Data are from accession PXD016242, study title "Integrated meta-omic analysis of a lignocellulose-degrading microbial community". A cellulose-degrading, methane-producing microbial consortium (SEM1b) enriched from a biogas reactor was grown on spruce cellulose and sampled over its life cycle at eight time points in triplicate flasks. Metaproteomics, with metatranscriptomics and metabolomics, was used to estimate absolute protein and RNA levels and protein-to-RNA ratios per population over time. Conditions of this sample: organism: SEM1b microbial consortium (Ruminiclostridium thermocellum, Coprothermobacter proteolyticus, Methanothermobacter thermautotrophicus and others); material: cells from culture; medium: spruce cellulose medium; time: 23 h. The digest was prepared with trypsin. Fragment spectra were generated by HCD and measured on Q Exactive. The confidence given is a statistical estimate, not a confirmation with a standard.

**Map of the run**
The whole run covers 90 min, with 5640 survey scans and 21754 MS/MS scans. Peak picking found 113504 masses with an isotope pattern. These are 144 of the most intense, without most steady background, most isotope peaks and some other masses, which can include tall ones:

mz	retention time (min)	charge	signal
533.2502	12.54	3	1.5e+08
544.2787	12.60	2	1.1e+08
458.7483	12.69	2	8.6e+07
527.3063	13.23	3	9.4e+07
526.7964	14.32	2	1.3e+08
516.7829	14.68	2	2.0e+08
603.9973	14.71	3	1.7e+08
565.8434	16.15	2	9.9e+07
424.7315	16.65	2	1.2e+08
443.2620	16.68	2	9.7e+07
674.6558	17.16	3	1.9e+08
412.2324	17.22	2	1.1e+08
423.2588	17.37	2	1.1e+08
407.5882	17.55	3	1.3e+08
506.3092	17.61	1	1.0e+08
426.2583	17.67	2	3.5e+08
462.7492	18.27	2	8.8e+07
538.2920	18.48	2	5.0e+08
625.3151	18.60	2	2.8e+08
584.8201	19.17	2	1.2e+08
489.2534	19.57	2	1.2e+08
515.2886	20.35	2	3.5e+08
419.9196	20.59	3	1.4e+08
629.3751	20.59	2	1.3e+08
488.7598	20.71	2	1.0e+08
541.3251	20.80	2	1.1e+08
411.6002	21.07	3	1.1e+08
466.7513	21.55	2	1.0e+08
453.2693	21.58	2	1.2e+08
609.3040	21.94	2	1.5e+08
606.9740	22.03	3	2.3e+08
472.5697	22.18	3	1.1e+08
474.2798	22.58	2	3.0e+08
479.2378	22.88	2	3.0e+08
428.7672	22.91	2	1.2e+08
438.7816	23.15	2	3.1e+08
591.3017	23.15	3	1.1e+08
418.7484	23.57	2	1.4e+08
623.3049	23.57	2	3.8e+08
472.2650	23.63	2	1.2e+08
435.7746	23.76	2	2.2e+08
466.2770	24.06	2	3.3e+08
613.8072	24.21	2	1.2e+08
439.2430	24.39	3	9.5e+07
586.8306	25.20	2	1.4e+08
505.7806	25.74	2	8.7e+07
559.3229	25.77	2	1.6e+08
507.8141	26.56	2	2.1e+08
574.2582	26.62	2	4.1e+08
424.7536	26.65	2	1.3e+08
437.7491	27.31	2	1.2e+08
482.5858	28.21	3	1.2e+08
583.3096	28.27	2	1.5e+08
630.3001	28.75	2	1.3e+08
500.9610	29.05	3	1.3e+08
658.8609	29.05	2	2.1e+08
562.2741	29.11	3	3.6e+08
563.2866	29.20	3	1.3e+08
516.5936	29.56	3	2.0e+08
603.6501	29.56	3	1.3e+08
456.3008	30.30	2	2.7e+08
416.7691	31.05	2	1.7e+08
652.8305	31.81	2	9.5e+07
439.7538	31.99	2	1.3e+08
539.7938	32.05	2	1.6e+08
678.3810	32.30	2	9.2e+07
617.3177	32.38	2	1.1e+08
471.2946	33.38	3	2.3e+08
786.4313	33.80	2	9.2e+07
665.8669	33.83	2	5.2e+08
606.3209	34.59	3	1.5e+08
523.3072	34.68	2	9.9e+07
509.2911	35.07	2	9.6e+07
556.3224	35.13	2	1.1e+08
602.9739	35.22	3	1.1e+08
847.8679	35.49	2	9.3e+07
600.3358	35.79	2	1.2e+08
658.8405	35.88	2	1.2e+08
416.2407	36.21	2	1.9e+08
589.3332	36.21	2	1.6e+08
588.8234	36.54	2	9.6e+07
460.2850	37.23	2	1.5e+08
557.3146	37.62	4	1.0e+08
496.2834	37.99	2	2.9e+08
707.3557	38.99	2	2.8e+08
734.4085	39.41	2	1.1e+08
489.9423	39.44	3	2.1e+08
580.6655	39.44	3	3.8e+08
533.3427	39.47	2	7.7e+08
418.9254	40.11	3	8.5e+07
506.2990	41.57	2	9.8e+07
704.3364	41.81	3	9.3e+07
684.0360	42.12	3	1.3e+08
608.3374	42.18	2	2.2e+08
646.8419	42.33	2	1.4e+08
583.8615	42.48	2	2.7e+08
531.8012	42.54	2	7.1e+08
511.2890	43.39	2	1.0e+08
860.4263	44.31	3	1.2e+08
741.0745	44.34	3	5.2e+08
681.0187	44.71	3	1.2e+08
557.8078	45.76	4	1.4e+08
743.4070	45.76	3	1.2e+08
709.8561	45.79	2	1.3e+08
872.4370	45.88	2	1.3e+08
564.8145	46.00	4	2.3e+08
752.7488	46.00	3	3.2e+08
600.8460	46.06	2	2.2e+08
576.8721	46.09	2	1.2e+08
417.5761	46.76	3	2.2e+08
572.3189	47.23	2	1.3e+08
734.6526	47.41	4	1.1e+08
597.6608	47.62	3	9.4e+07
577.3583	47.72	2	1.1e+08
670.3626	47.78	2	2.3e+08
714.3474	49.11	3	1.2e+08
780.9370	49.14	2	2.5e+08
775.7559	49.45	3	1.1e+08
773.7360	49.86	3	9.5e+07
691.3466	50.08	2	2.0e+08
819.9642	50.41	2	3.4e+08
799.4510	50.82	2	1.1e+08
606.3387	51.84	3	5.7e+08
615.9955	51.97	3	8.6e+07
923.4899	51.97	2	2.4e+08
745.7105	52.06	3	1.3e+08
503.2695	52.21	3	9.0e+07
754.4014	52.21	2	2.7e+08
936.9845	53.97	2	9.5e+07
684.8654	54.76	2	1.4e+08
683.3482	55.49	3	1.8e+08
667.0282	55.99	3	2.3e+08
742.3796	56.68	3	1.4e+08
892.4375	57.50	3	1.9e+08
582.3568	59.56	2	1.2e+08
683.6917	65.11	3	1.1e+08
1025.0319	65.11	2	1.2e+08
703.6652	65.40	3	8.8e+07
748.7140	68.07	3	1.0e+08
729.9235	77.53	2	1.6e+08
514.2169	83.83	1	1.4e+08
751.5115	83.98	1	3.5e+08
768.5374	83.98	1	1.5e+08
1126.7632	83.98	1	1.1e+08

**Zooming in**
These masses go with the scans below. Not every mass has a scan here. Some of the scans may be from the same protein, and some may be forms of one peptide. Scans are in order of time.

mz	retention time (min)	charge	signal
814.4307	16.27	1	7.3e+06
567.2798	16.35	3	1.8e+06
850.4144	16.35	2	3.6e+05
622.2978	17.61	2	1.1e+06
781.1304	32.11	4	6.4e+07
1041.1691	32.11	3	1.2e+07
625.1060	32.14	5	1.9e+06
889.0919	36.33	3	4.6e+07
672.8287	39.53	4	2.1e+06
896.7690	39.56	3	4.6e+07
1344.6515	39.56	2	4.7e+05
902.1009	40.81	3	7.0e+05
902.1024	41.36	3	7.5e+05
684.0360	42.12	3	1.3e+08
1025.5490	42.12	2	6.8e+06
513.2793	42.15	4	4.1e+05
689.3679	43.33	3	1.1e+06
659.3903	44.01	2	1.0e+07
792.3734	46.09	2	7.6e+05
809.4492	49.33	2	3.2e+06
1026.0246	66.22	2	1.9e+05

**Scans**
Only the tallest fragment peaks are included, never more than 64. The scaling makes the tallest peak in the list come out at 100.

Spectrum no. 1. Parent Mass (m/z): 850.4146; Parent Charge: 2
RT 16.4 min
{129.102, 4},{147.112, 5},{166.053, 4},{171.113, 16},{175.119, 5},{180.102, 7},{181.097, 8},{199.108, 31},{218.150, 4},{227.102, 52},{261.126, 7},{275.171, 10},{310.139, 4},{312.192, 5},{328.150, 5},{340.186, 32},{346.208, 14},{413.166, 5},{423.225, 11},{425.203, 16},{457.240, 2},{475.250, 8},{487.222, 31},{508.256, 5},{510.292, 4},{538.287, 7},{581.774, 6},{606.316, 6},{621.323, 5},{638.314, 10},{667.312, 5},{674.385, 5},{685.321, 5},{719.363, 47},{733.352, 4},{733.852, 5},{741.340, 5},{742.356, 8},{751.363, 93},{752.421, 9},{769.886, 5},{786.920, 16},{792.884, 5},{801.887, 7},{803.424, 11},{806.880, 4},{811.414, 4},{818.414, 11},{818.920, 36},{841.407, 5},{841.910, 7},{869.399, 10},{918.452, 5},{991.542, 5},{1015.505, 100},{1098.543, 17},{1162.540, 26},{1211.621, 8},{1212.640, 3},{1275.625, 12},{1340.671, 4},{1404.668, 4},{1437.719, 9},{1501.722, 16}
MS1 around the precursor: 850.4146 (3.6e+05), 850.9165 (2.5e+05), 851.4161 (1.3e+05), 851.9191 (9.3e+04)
Ions assigned: {"y1": 147.112, "y2": 218.150, "y3": 275.171, "y4": 346.208, "y5": 475.250, "y7": 674.385, "y8": 803.424, "y9": 918.452, "y10": 1015.505, "y10++": 508.256, "y11": 1162.540, "y11++": 581.774, "y12": 1275.625, "y12++": 638.314, "y13": 1404.668, "y14": 1501.722, "y14++": 751.363, "y15++": 801.887, "b2": 199.108, "b4": 425.203, "b5": 538.287, "b6": 685.321, "y1-H2O": 129.102, "y5-H2O": 457.240, "y11-CH4SO": 1098.543, "y12-CH4SO": 1211.621, "y12-CH4SO++": 606.316, "y13-CH4SO": 1340.671, "y14-CH4SO": 1437.719, "y14-CH4SO++": 719.363, "y14-H2O++": 742.356, "y15-CH4SO++": 769.886, "y15-H2O++": 792.884, "b2-H2O": 181.097, "b6-CH4SO": 621.323, "b6-H2O": 667.312, "a2": 171.113, "a5": 510.292, "p-CH4SO++": 818.414, "p-H2O++": 841.407, "internal PE": 227.102, "internal IM(ox)": 261.126, "internal TPE-H2O": 310.139, "internal TPE": 328.150, "internal PEI": 340.186, "internal PDEA": 413.166, "internal PEIM(ox)": 487.222, "p-H2O++ isotope": 841.910}
Match: PTPEIM(ox)PDEAKEAGAK
Probability: 0.99

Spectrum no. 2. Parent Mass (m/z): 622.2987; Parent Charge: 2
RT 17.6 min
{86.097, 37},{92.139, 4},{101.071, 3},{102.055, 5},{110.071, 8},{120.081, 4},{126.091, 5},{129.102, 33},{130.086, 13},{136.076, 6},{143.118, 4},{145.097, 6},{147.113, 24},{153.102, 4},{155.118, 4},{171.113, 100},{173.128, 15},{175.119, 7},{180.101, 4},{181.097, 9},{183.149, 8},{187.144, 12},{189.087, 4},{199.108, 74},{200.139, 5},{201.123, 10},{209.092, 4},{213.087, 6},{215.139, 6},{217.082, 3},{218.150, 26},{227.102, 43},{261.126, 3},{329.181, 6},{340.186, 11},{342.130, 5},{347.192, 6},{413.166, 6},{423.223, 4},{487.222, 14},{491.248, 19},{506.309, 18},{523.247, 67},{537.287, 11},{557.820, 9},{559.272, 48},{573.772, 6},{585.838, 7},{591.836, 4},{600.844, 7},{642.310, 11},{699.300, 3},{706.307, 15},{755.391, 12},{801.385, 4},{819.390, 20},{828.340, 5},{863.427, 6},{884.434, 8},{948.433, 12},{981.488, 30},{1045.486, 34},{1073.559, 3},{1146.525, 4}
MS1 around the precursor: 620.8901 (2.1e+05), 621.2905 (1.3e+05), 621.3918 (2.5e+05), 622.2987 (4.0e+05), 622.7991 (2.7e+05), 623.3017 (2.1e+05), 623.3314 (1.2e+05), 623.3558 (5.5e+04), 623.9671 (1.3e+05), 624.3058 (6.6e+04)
Against scan 1, the neutral mass is about 456.23 Da lighter. Shared peaks include scan 1's b2, y1 and y2. Moved by the same mass: scan 1's y8 to 347.192 (y3 here), y10 to 559.272 (y5 here), y11 to 706.307 (y6 here), y12 to 819.390 (y7 here), y13 to 948.433 (y8 here).
Ions assigned: {"y1": 147.113, "y2": 218.150, "y3": 347.192, "y5": 559.272, "y6": 706.307, "y7": 819.390, "y8": 948.433, "y9": 1045.486, "y9++": 523.247, "y10": 1146.525, "y10++": 573.772, "b2": 199.108, "y1-H2O": 129.102, "y1-NH3": 130.086, "y2-H2O": 200.139, "y2-NH3": 201.123, "y3-H2O": 329.181, "y6-CH4SO": 642.310, "y7-CH4SO": 755.391, "y7-H2O": 801.385, "y8-CH4SO": 884.434, "y9-CH4SO": 981.488, "y9-CH4SO++": 491.248, "b2-H2O": 181.097, "a2": 171.113, "internal PE-H2O": 209.092, "internal PD": 213.087, "internal PE": 227.102, "internal IM(ox)": 261.126, "internal PEI": 340.186, "internal PDE": 342.130, "internal PDEA": 413.166, "internal PEIM(ox)": 487.222, "internal PEIM(ox)PD": 699.300, "immonium L/I": 86.097, "immonium E": 102.055}
Match: PTPEIM(ox)PDEAK
Probability: 0.99

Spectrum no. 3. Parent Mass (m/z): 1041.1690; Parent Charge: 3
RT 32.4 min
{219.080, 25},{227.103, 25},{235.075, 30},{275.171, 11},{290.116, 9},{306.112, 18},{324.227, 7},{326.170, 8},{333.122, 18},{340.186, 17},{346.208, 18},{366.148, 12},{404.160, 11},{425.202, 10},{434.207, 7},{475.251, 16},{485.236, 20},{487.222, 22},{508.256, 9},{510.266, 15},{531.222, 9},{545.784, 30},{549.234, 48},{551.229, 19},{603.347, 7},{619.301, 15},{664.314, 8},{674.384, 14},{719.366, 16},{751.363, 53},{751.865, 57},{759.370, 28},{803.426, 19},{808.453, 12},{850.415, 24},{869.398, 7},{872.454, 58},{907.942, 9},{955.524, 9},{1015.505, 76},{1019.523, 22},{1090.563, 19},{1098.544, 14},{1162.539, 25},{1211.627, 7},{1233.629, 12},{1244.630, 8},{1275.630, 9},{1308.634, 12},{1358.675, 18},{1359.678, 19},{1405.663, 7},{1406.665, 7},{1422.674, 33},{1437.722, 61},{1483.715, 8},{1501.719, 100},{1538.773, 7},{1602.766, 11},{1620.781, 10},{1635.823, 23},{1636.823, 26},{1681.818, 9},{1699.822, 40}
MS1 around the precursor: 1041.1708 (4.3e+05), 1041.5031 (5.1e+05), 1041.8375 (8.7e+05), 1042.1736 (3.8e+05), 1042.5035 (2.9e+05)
Relative to scan 1, the neutral mass is about 1421.67 Da heavier. Shared peaks include that scan's y7, y8, y10, y10++, y11, y12, y14 and y14++. Shifted by that mass: that scan's b2 to 1620.781 (b15 here).
Ions assigned: {"y3": 275.171, "y4": 346.208, "y5": 475.251, "y6": 603.347, "y7": 674.384, "y8": 803.426, "y10": 1015.505, "y10++": 508.256, "y11": 1162.539, "y12": 1275.630, "y14": 1501.719, "y14++": 751.363, "y15": 1602.766, "y16": 1699.822, "y16++": 850.415, "b2": 219.080, "b3": 290.116, "b11++": 619.301, "b12": 1308.634, "b13": 1422.674, "b15": 1620.781, "y11-CH4SO": 1098.544, "y12-CH4SO": 1211.627, "y14-CH4SO": 1437.722, "y14-H2O": 1483.715, "y14-CH4SO++": 719.366, "y15-CH4SO": 1538.773, "y16-CH4SO": 1635.823, "y16-H2O": 1681.818, "internal PE": 227.103, "internal AM(diox)": 235.075, "internal AM(diox)A": 306.112, "internal PII": 324.227, "internal DPI": 326.170, "internal PEI": 340.186, "internal PTPE": 425.202, "internal PEIM(ox)": 487.222, "y14++ isotope": 751.865, "y16-CH4SO isotope": 1636.823}
Match: SMAKDPIIFAM(diox)ANPTPEIM(ox)PDEAKEAGAK
Probability: 0.85

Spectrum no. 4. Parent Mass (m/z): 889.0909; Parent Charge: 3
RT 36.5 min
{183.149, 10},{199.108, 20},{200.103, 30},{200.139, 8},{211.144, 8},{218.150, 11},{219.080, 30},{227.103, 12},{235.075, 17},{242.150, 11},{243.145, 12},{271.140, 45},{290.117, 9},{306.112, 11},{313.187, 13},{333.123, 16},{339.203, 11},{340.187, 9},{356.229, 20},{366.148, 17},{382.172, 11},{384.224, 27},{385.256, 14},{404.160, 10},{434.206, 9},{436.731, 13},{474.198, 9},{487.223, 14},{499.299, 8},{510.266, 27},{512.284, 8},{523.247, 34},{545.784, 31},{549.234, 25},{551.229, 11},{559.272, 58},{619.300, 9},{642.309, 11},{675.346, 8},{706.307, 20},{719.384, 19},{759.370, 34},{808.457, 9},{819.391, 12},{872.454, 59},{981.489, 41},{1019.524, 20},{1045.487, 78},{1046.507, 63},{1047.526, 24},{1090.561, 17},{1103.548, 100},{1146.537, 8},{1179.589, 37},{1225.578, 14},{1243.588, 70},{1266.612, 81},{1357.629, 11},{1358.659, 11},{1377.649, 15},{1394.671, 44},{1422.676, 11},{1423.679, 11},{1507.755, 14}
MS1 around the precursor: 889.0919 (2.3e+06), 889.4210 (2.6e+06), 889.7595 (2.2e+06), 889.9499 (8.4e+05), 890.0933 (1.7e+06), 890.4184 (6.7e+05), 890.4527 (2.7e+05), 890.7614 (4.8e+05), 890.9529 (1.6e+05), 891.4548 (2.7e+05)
Ions assigned: {"y2": 218.150, "y5": 559.272, "y6": 706.307, "y7": 819.391, "y9": 1045.487, "y9++": 523.247, "y10": 1146.537, "y11": 1243.588, "y12": 1357.629, "b2": 219.080, "b3": 290.117, "b11++": 619.300, "b13": 1422.676, "y2-H2O": 200.139, "y6-CH4SO": 642.309, "y9-CH4SO": 981.489, "y11-CH4SO": 1179.589, "y11-H2O": 1225.578, "internal AM(diox)A": 306.112, "internal PEI": 340.187, "internal PEIM(ox)": 487.223, "b13 isotope": 1423.679}
Match: SMAKDPIIFAM(diox)ANPTPEIM(ox)PDEAK
Probability: 0.20
Other candidates: SM(ox)AKDPIIFAM(diox)ANPTPEIMPDEAK (prob. 0.15)
Positional isomers that this scan does not fully resolve.

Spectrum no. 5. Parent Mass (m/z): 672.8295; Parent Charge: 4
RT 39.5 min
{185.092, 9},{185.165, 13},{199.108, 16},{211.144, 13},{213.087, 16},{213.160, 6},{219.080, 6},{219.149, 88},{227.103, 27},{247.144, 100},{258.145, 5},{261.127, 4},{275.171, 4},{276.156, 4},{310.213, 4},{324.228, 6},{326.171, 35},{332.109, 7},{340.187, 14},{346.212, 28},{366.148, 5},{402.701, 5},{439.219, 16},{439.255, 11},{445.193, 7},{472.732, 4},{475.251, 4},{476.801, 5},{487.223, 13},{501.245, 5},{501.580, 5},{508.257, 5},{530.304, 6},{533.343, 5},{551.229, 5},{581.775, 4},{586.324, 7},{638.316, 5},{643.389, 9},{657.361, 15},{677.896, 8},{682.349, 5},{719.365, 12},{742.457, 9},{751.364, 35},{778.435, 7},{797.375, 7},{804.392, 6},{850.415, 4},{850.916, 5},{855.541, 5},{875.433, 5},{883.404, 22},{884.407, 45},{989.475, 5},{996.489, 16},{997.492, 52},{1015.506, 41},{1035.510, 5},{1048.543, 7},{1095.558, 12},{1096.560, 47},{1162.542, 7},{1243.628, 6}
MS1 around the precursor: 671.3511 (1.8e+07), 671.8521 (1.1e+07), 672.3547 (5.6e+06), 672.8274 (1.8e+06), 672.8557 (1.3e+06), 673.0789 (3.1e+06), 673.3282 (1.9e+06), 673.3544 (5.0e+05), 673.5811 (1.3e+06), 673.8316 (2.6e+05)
Compared with scan 1, this peptide measures about 988.47 Da heavier. Shared peaks include that scan's y4, y5, y10, y10++, y11, y11++, y12++ and y14++.
Ions assigned: {"y3": 275.171, "y4": 346.212, "y5": 475.251, "y10": 1015.506, "y10++": 508.257, "y11": 1162.542, "y11++": 581.775, "y12++": 638.316, "y14++": 751.364, "y14+++": 501.245, "y16++": 850.415, "b2": 213.087, "b3": 326.171, "b4": 439.255, "b5": 586.324, "b6": 657.361, "b7": 804.392, "b8": 875.433, "b9": 989.475, "y3-NH3": 258.145, "y10-H2O": 997.492, "y14-CH4SO++": 719.365, "a2": 185.092, "internal PII": 324.228, "internal PEI": 340.187, "internal FAM(ox)": 366.148, "internal PEIM(ox)": 487.223, "y14+++ isotope": 501.580, "y16++ isotope": 850.916}
Match: DPIIFAM(ox)ANPTPEIM(ox)PDEAKEAGAK
Probability: 0.99

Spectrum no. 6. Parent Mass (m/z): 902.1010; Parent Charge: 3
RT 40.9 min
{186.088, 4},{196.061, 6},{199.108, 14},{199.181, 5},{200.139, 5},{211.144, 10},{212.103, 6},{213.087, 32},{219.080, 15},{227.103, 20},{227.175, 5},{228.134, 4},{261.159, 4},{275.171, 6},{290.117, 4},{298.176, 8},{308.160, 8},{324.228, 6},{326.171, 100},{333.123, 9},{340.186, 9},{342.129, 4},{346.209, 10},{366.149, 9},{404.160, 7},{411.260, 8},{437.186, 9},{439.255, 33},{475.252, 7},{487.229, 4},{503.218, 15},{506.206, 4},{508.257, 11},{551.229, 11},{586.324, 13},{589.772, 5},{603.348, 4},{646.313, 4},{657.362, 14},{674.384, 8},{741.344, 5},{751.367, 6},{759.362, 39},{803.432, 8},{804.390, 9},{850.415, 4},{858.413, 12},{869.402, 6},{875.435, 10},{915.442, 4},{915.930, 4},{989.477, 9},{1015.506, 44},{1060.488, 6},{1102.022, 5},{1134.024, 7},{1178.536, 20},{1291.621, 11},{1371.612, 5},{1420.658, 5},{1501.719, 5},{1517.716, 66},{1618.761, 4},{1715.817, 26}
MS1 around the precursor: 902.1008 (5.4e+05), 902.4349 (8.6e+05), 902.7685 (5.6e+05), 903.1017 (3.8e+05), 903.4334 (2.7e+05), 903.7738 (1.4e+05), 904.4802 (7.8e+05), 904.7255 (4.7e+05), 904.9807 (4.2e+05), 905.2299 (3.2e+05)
Against scan 5, the neutral mass is about 15.99 Da heavier. Recurring here: that scan's b7, b8, b9, y3, y4, y5, y10 and y10++. Shifted by that mass, divided by the ion's charge: scan 5's y11 to 1178.536, y11++ to 589.772, y12++ to 646.313, y14++ to 759.362, y16++ to 858.413.
Ions assigned: {"y3": 275.171, "y4": 346.209, "y5": 475.252, "y6": 603.348, "y7": 674.384, "y8": 803.432, "y10": 1015.506, "y10++": 508.257, "y11": 1178.536, "y11++": 589.772, "y12": 1291.621, "y12++": 646.313, "y13": 1420.658, "y14": 1517.716, "y14++": 759.362, "y15": 1618.761, "y16": 1715.817, "y16++": 858.413, "y17++": 915.442, "b2": 213.087, "b3": 326.171, "b4": 439.255, "b5": 586.324, "b6": 657.362, "b7": 804.390, "b8": 875.435, "b9": 989.477, "y2-H2O": 200.139, "b3-H2O": 308.160, "a3": 298.176, "a4": 411.260, "internal AN": 186.088, "internal PT": 199.108, "internal II-CO": 199.181, "internal PI": 211.144, "internal NP": 212.103, "internal AM(ox)": 219.080, "internal PE": 227.103, "internal II": 227.175, "internal IF": 261.159, "internal AM(ox)A": 290.117, "internal PII": 324.228, "internal M(ox)AN": 333.123, "internal PEI": 340.186, "internal PDE": 342.129, "internal FAM(ox)": 366.149, "internal AM(ox)AN": 404.160, "internal FAM(ox)A": 437.186, "internal PEIM(diox)": 503.218}
Match: DPIIFAM(ox)ANPTPEIM(diox)PDEAKEAGAK
Probability: 0.90

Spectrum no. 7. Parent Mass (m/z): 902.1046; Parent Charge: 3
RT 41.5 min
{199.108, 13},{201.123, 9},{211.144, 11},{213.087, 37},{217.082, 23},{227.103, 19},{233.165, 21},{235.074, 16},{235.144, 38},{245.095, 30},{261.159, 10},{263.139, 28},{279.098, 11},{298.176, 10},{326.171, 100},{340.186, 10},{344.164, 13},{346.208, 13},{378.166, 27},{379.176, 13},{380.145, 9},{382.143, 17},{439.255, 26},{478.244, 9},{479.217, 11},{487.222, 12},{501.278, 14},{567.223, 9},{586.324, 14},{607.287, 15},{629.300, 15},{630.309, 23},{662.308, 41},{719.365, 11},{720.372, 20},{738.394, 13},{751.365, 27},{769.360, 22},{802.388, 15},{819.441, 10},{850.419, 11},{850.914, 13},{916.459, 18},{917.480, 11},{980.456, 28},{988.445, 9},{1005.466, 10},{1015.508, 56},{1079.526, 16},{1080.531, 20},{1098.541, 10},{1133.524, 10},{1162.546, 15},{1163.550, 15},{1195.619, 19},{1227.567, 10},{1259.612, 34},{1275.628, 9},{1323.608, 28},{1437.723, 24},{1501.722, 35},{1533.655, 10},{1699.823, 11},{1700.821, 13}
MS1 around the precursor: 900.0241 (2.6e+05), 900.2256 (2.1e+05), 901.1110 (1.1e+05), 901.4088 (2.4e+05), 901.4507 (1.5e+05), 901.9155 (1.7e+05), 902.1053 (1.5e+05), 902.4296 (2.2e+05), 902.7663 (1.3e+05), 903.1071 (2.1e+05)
Ions assigned: {"y4": 346.208, "y10": 1015.508, "y11": 1162.546, "y12": 1275.628, "y14": 1501.722, "y14++": 751.365, "y16": 1699.823, "y16++": 850.419, "y21++": 1133.524, "b2": 213.087, "b3": 326.171, "b4": 439.255, "b5": 586.324, "b9": 1005.466, "y2-NH3": 201.123, "y11-CH4SO": 1098.541, "y14-CH4SO": 1437.723, "y14-CH4SO++": 719.365, "b7-H2O": 802.388, "b9-NH3": 988.445, "a3": 298.176, "internal PEI": 340.186, "internal FAM(diox)": 382.143, "internal PEIM(ox)": 487.222, "y16++ isotope": 850.914, "y11 isotope": 1163.550, "y16 isotope": 1700.821}
Match: DPIIFAM(diox)ANPTPEIM(ox)PDEAKEAGAK
Probability: 0.40

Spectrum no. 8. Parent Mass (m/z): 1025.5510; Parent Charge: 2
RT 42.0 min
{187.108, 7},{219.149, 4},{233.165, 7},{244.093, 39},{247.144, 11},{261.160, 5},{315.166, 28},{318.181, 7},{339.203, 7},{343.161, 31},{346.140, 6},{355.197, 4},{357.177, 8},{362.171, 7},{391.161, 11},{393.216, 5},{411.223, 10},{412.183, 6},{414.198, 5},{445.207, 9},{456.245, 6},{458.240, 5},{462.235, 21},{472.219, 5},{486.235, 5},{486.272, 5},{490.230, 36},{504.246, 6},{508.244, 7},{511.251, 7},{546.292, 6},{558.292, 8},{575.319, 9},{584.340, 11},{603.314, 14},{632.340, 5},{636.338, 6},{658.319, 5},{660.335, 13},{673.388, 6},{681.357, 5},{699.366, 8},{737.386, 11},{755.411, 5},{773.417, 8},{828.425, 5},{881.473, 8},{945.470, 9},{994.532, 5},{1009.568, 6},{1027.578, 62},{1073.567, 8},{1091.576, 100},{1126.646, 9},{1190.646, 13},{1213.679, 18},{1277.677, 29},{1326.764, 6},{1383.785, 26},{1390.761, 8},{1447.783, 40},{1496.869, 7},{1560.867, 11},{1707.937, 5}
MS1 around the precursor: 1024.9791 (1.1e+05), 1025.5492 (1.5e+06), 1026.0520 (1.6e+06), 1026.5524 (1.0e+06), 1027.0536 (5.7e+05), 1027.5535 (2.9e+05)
Ions assigned: {"y3": 393.216, "y4": 508.244, "y5": 636.338, "y6": 737.386, "y9": 994.532, "y10": 1091.576, "y10++": 546.292, "y11": 1190.646, "y12": 1277.677, "y13": 1390.761, "y14": 1447.783, "y15": 1560.867, "y16": 1707.937, "b3": 244.093, "b4": 343.161, "b5": 490.230, "b6": 603.314, "b7": 660.335, "b8": 773.417, "y6-CH4SO": 673.388, "y10-CH4SO": 1027.578, "y10-H2O": 1073.567, "y11-CH4SO": 1126.646, "y12-CH4SO": 1213.679, "y13-CH4SO": 1326.764, "y14-CH4SO": 1383.785, "y15-CH4SO": 1496.869, "b5-H2O": 472.219, "b8-H2O": 755.411, "a4": 315.166, "a5": 462.235, "a6": 575.319, "a7": 632.340, "internal SV": 187.108, "internal VF-CO": 219.149, "internal FI-CO": 233.165, "internal VF": 247.144, "internal FI": 261.160, "internal FIG": 318.181, "internal VPGT": 355.197, "internal DVF": 362.171, "internal PGTVT": 456.245, "internal PGTVTK": 584.340}
Match: GADVFIGLSVPGTVTKDM(ox)VK
Probability: 0.99

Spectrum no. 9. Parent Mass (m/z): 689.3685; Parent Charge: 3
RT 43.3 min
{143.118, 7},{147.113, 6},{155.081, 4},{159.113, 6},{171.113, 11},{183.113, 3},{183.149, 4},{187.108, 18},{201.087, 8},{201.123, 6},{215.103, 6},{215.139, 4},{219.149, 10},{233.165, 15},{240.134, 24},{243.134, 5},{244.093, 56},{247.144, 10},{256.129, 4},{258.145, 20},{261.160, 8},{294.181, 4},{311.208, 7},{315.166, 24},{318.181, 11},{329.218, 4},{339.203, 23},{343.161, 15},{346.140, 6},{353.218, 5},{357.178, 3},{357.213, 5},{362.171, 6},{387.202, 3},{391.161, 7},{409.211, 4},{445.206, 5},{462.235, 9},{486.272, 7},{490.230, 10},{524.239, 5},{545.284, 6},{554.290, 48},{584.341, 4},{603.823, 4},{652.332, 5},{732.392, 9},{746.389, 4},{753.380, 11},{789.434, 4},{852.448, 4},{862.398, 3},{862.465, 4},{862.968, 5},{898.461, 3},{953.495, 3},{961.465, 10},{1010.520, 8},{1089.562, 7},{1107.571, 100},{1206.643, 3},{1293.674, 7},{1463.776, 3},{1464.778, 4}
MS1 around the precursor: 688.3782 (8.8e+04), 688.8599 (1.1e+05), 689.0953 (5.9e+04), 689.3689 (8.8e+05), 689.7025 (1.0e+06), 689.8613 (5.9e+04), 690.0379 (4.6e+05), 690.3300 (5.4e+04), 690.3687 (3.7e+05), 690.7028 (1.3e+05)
Compared with scan 8, the neutral mass is about 16.00 Da heavier. Recurring here: scan 8's b3, b4 and b5. Shifted by that mass: that scan's y3 to 409.211, y4 to 524.239, y5 to 652.332, y6 to 753.380, y9 to 1010.520.
Ions assigned: {"y1": 147.113, "y3": 409.211, "y4": 524.239, "y5": 652.332, "y6": 753.380, "y7": 852.448, "y8": 953.495, "y9": 1010.520, "y10": 1107.571, "y10++": 554.290, "y11": 1206.643, "y11++": 603.823, "y12": 1293.674, "y14": 1463.776, "y14++": 732.392, "y16++": 862.465, "b3": 244.093, "b4": 343.161, "b5": 490.230, "y10-H2O": 1089.562, "y10-H2O++": 545.284, "a4": 315.166, "a5": 462.235, "internal IG-CO": 143.118, "internal PG": 155.081, "internal SV-CO": 159.113, "internal IG": 171.113, "internal LS-H2O": 183.113, "internal SV": 187.108, "internal LS": 201.123, "internal DV": 215.103, "internal VF-CO": 219.149, "internal FI-CO": 233.165, "internal GLS-H2O": 240.134, "internal VF": 247.144, "internal PGT": 256.129, "internal GLS": 258.145, "internal FI": 261.160, "internal VTK-H2O": 311.208, "internal FIG": 318.181, "internal VTK": 329.218, "internal GLSV": 357.213, "internal DVF": 362.171, "internal PGTVTK": 584.341, "y16++ isotope": 862.968, "y14 isotope": 1464.778}
Match: GADVFIGLSVPGTVTKDM(diox)VK
Probability: 0.90

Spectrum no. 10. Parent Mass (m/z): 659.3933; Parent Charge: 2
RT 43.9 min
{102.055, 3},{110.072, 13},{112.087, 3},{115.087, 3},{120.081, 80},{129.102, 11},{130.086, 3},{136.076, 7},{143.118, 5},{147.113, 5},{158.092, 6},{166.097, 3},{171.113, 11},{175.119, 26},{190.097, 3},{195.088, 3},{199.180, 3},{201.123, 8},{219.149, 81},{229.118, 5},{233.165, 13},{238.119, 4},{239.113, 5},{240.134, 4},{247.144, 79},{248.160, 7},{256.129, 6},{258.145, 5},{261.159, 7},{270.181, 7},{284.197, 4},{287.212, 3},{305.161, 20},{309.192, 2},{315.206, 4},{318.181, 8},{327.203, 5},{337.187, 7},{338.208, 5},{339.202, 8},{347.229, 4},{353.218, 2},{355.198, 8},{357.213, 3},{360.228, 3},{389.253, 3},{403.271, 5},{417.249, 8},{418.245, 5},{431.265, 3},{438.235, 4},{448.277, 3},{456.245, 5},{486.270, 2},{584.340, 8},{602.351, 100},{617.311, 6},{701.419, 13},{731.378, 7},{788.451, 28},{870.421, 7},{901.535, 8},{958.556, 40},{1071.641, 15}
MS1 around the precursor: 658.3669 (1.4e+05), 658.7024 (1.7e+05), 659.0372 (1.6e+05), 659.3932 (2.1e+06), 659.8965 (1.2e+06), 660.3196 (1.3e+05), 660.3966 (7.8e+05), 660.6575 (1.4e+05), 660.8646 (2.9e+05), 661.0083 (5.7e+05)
Ions assigned: {"y1": 147.113, "y2": 248.160, "y3": 347.229, "y4": 448.277, "y6": 602.351, "y7": 701.419, "y8": 788.451, "y9": 901.535, "y10": 958.556, "y11": 1071.641, "b2": 247.144, "b3": 360.228, "b4": 417.249, "y1-H2O": 129.102, "y1-NH3": 130.086, "y6-H2O": 584.340, "a2": 219.149, "a4": 389.253, "internal IG-CO": 143.118, "internal IG": 171.113, "internal LS": 201.123, "internal FI-CO": 233.165, "internal PGT-H2O": 238.119, "internal GLS-H2O": 240.134, "internal PGT": 256.129, "internal GLS": 258.145, "internal FI": 261.159, "internal IGL": 284.197, "internal FIG": 318.181, "internal VPGT": 355.198, "internal GLSV": 357.213, "internal FIGL": 431.265, "internal PGTVT": 456.245, "immonium F": 120.081}
Match: VFIGLSVPGTVTK
Probability: 0.99

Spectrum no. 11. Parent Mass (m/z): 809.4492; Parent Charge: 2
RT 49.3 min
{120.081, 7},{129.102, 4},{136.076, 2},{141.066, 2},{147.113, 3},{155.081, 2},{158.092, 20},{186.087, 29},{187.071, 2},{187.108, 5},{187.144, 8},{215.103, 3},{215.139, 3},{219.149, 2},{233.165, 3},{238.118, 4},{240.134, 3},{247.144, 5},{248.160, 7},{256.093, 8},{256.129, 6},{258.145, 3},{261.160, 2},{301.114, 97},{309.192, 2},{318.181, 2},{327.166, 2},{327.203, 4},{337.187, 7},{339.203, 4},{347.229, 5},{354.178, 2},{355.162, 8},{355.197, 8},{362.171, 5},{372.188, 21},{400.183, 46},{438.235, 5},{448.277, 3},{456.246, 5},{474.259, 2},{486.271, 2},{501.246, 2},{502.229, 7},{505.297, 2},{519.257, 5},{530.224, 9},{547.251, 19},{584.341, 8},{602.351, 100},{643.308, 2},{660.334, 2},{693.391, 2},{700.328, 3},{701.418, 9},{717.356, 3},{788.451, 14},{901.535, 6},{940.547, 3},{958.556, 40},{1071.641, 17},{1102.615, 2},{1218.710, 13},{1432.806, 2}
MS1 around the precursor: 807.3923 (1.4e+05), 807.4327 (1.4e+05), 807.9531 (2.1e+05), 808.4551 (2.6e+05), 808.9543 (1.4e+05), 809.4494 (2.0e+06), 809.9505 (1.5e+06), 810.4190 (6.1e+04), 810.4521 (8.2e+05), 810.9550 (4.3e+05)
Compared with scan 10, this peptide measures about 300.11 Da heavier. Recurring here: that scan's y3, y4, y6, y7, y8, y9, y10 and y11. Shifted by that mass: that scan's b2 to 547.251 (b5 here), b3 to 660.334 (b6 here), b4 to 717.356 (b7 here).
Ions assigned: {"y1": 147.113, "y2": 248.160, "y3": 347.229, "y4": 448.277, "y5": 505.297, "y6": 602.351, "y7": 701.418, "y8": 788.451, "y9": 901.535, "y10": 958.556, "y11": 1071.641, "y12": 1218.710, "y14": 1432.806, "b2": 186.087, "b3": 301.114, "b4": 400.183, "b5": 547.251, "b6": 660.334, "b7": 717.356, "y1-H2O": 129.102, "y6-H2O": 584.341, "y10-H2O": 940.547, "a2": 158.092, "a4": 372.188, "a5": 519.257, "internal PG": 155.081, "internal AD": 187.071, "internal SV": 187.108, "internal DV": 215.103, "internal VF-CO": 219.149, "internal FI-CO": 233.165, "internal PGT-H2O": 238.118, "internal GLS-H2O": 240.134, "internal VF": 247.144, "internal PGT": 256.129, "internal GLS": 258.145, "internal FI": 261.160, "internal FIG": 318.181, "internal VPGT": 355.197, "internal DVF": 362.171, "internal PGTVT": 456.246, "immonium F": 120.081}
Match: (cam)-GADVFIGLSVPGTVTK
Probability: 0.70

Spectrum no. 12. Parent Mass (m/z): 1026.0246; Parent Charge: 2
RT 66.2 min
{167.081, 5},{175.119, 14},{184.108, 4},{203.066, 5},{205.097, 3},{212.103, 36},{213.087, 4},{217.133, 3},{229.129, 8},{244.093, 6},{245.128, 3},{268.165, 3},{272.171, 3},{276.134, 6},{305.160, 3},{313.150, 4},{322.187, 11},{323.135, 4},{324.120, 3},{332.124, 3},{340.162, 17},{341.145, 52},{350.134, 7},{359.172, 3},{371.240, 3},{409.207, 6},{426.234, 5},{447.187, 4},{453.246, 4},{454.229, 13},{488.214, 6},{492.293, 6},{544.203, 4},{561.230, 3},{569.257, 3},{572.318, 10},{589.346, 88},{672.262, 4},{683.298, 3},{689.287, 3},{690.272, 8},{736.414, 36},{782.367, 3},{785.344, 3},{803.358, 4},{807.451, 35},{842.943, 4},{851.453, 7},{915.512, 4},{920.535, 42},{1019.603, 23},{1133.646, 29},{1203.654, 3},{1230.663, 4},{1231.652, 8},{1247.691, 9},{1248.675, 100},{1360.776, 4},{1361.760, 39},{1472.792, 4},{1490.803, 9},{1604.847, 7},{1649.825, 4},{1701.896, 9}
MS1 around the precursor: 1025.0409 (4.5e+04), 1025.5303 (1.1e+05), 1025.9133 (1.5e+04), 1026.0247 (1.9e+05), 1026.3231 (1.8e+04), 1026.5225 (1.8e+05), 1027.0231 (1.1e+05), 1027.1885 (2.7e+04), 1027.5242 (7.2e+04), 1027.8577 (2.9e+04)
Ions assigned: {"y1": 175.119, "y2": 322.187, "y4": 492.293, "y5": 589.346, "y6": 736.414, "y7": 807.451, "y8": 920.535, "y9": 1019.603, "y10": 1133.646, "y11": 1248.675, "y12": 1361.760, "y13": 1490.803, "y14": 1604.847, "y15": 1701.896, "y15++": 851.453, "b2": 203.066, "b3": 350.134, "b4": 447.187, "b5": 561.230, "b6": 690.272, "b7": 803.358, "y2-NH3": 305.160, "y5-NH3": 572.318, "y11-NH3": 1231.652, "y15-NH3++": 842.943, "b3-H2O": 332.124, "b5-NH3": 544.203, "b6-H2O": 672.262, "b7-H2O": 785.344, "internal PN-CO": 184.108, "internal PN": 212.103, "internal FP-CO": 217.133, "internal NQ(deam)": 244.093, "internal FP": 245.128, "internal PGI": 268.165, "internal PNQ(deam)": 341.145, "internal FPN": 359.172, "internal PNQ(deam)I": 454.229, "internal FPNQ(deam)": 488.214, "internal PNQ(deam)IN(deam)": 569.257, "internal PNQ(deam)IN(deam)N": 683.298}
Match: SDFPNQ(deam)IN(deam)NVLAFPGIFR
Probability: 0.90

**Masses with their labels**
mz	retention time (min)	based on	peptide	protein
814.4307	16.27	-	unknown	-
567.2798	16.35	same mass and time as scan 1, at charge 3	PTPEIM(ox)PDEAKEAGAK	Malic protein NAD-binding protein (A3DCA3)
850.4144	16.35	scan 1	PTPEIM(ox)PDEAKEAGAK	Malic protein NAD-binding protein (A3DCA3)
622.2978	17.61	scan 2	PTPEIM(ox)PDEAK	Malic protein NAD-binding protein (A3DCA3)
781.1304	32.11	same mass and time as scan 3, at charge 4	SMAKDPIIFAM(diox)ANPTPEIM(ox)PDEAKEAGAK	Malic protein NAD-binding protein (A3DCA3)
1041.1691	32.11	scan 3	SMAKDPIIFAM(diox)ANPTPEIM(ox)PDEAKEAGAK	Malic protein NAD-binding protein (A3DCA3)
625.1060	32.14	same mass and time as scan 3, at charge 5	SMAKDPIIFAM(diox)ANPTPEIM(ox)PDEAKEAGAK	Malic protein NAD-binding protein (A3DCA3)
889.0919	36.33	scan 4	SMAKDPIIFAM(diox)ANPTPEIM(ox)PDEAK (only a guess)	Malic protein NAD-binding protein (A3DCA3), if the peptide is right
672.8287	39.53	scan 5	DPIIFAM(ox)ANPTPEIM(ox)PDEAKEAGAK	Malic protein NAD-binding protein (A3DCA3)
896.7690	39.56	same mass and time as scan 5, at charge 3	DPIIFAM(ox)ANPTPEIM(ox)PDEAKEAGAK	Malic protein NAD-binding protein (A3DCA3)
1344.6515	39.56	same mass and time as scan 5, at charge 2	DPIIFAM(ox)ANPTPEIM(ox)PDEAKEAGAK	Malic protein NAD-binding protein (A3DCA3)
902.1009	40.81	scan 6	DPIIFAM(ox)ANPTPEIM(diox)PDEAKEAGAK	Malic protein NAD-binding protein (A3DCA3)
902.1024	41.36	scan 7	DPIIFAM(diox)ANPTPEIM(ox)PDEAKEAGAK (only a guess)	Malic protein NAD-binding protein (A3DCA3), if the peptide is right
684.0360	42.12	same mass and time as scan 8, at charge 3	GADVFIGLSVPGTVTKDM(ox)VK	Malic protein NAD-binding protein (A3DCA3)
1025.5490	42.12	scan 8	GADVFIGLSVPGTVTKDM(ox)VK	Malic protein NAD-binding protein (A3DCA3)
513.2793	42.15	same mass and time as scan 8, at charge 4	GADVFIGLSVPGTVTKDM(ox)VK	Malic protein NAD-binding protein (A3DCA3)
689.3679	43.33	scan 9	GADVFIGLSVPGTVTKDM(diox)VK	Malic protein NAD-binding protein (A3DCA3)
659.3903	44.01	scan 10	VFIGLSVPGTVTK	Malic protein NAD-binding protein (A3DCA3)
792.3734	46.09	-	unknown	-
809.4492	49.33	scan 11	(cam)-GADVFIGLSVPGTVTK (uncertain)	Malic protein NAD-binding protein (A3DCA3), if the peptide is right
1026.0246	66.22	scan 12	SDFPNQ(deam)IN(deam)NVLAFPGIFR	Malic protein NAD-binding protein (A3DCA3)

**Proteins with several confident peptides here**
- Scans 1, 2, 3, 5, 6, 8, 9, 10 and 12: 7 peptides of Malic protein NAD-binding protein (Cthe_0344, A3DCA3, Acetivibrio thermocellus). These scans cover residues 253-301 and 308-325 of its 390 residues. Scans 4, 7 and 11 may belong here too.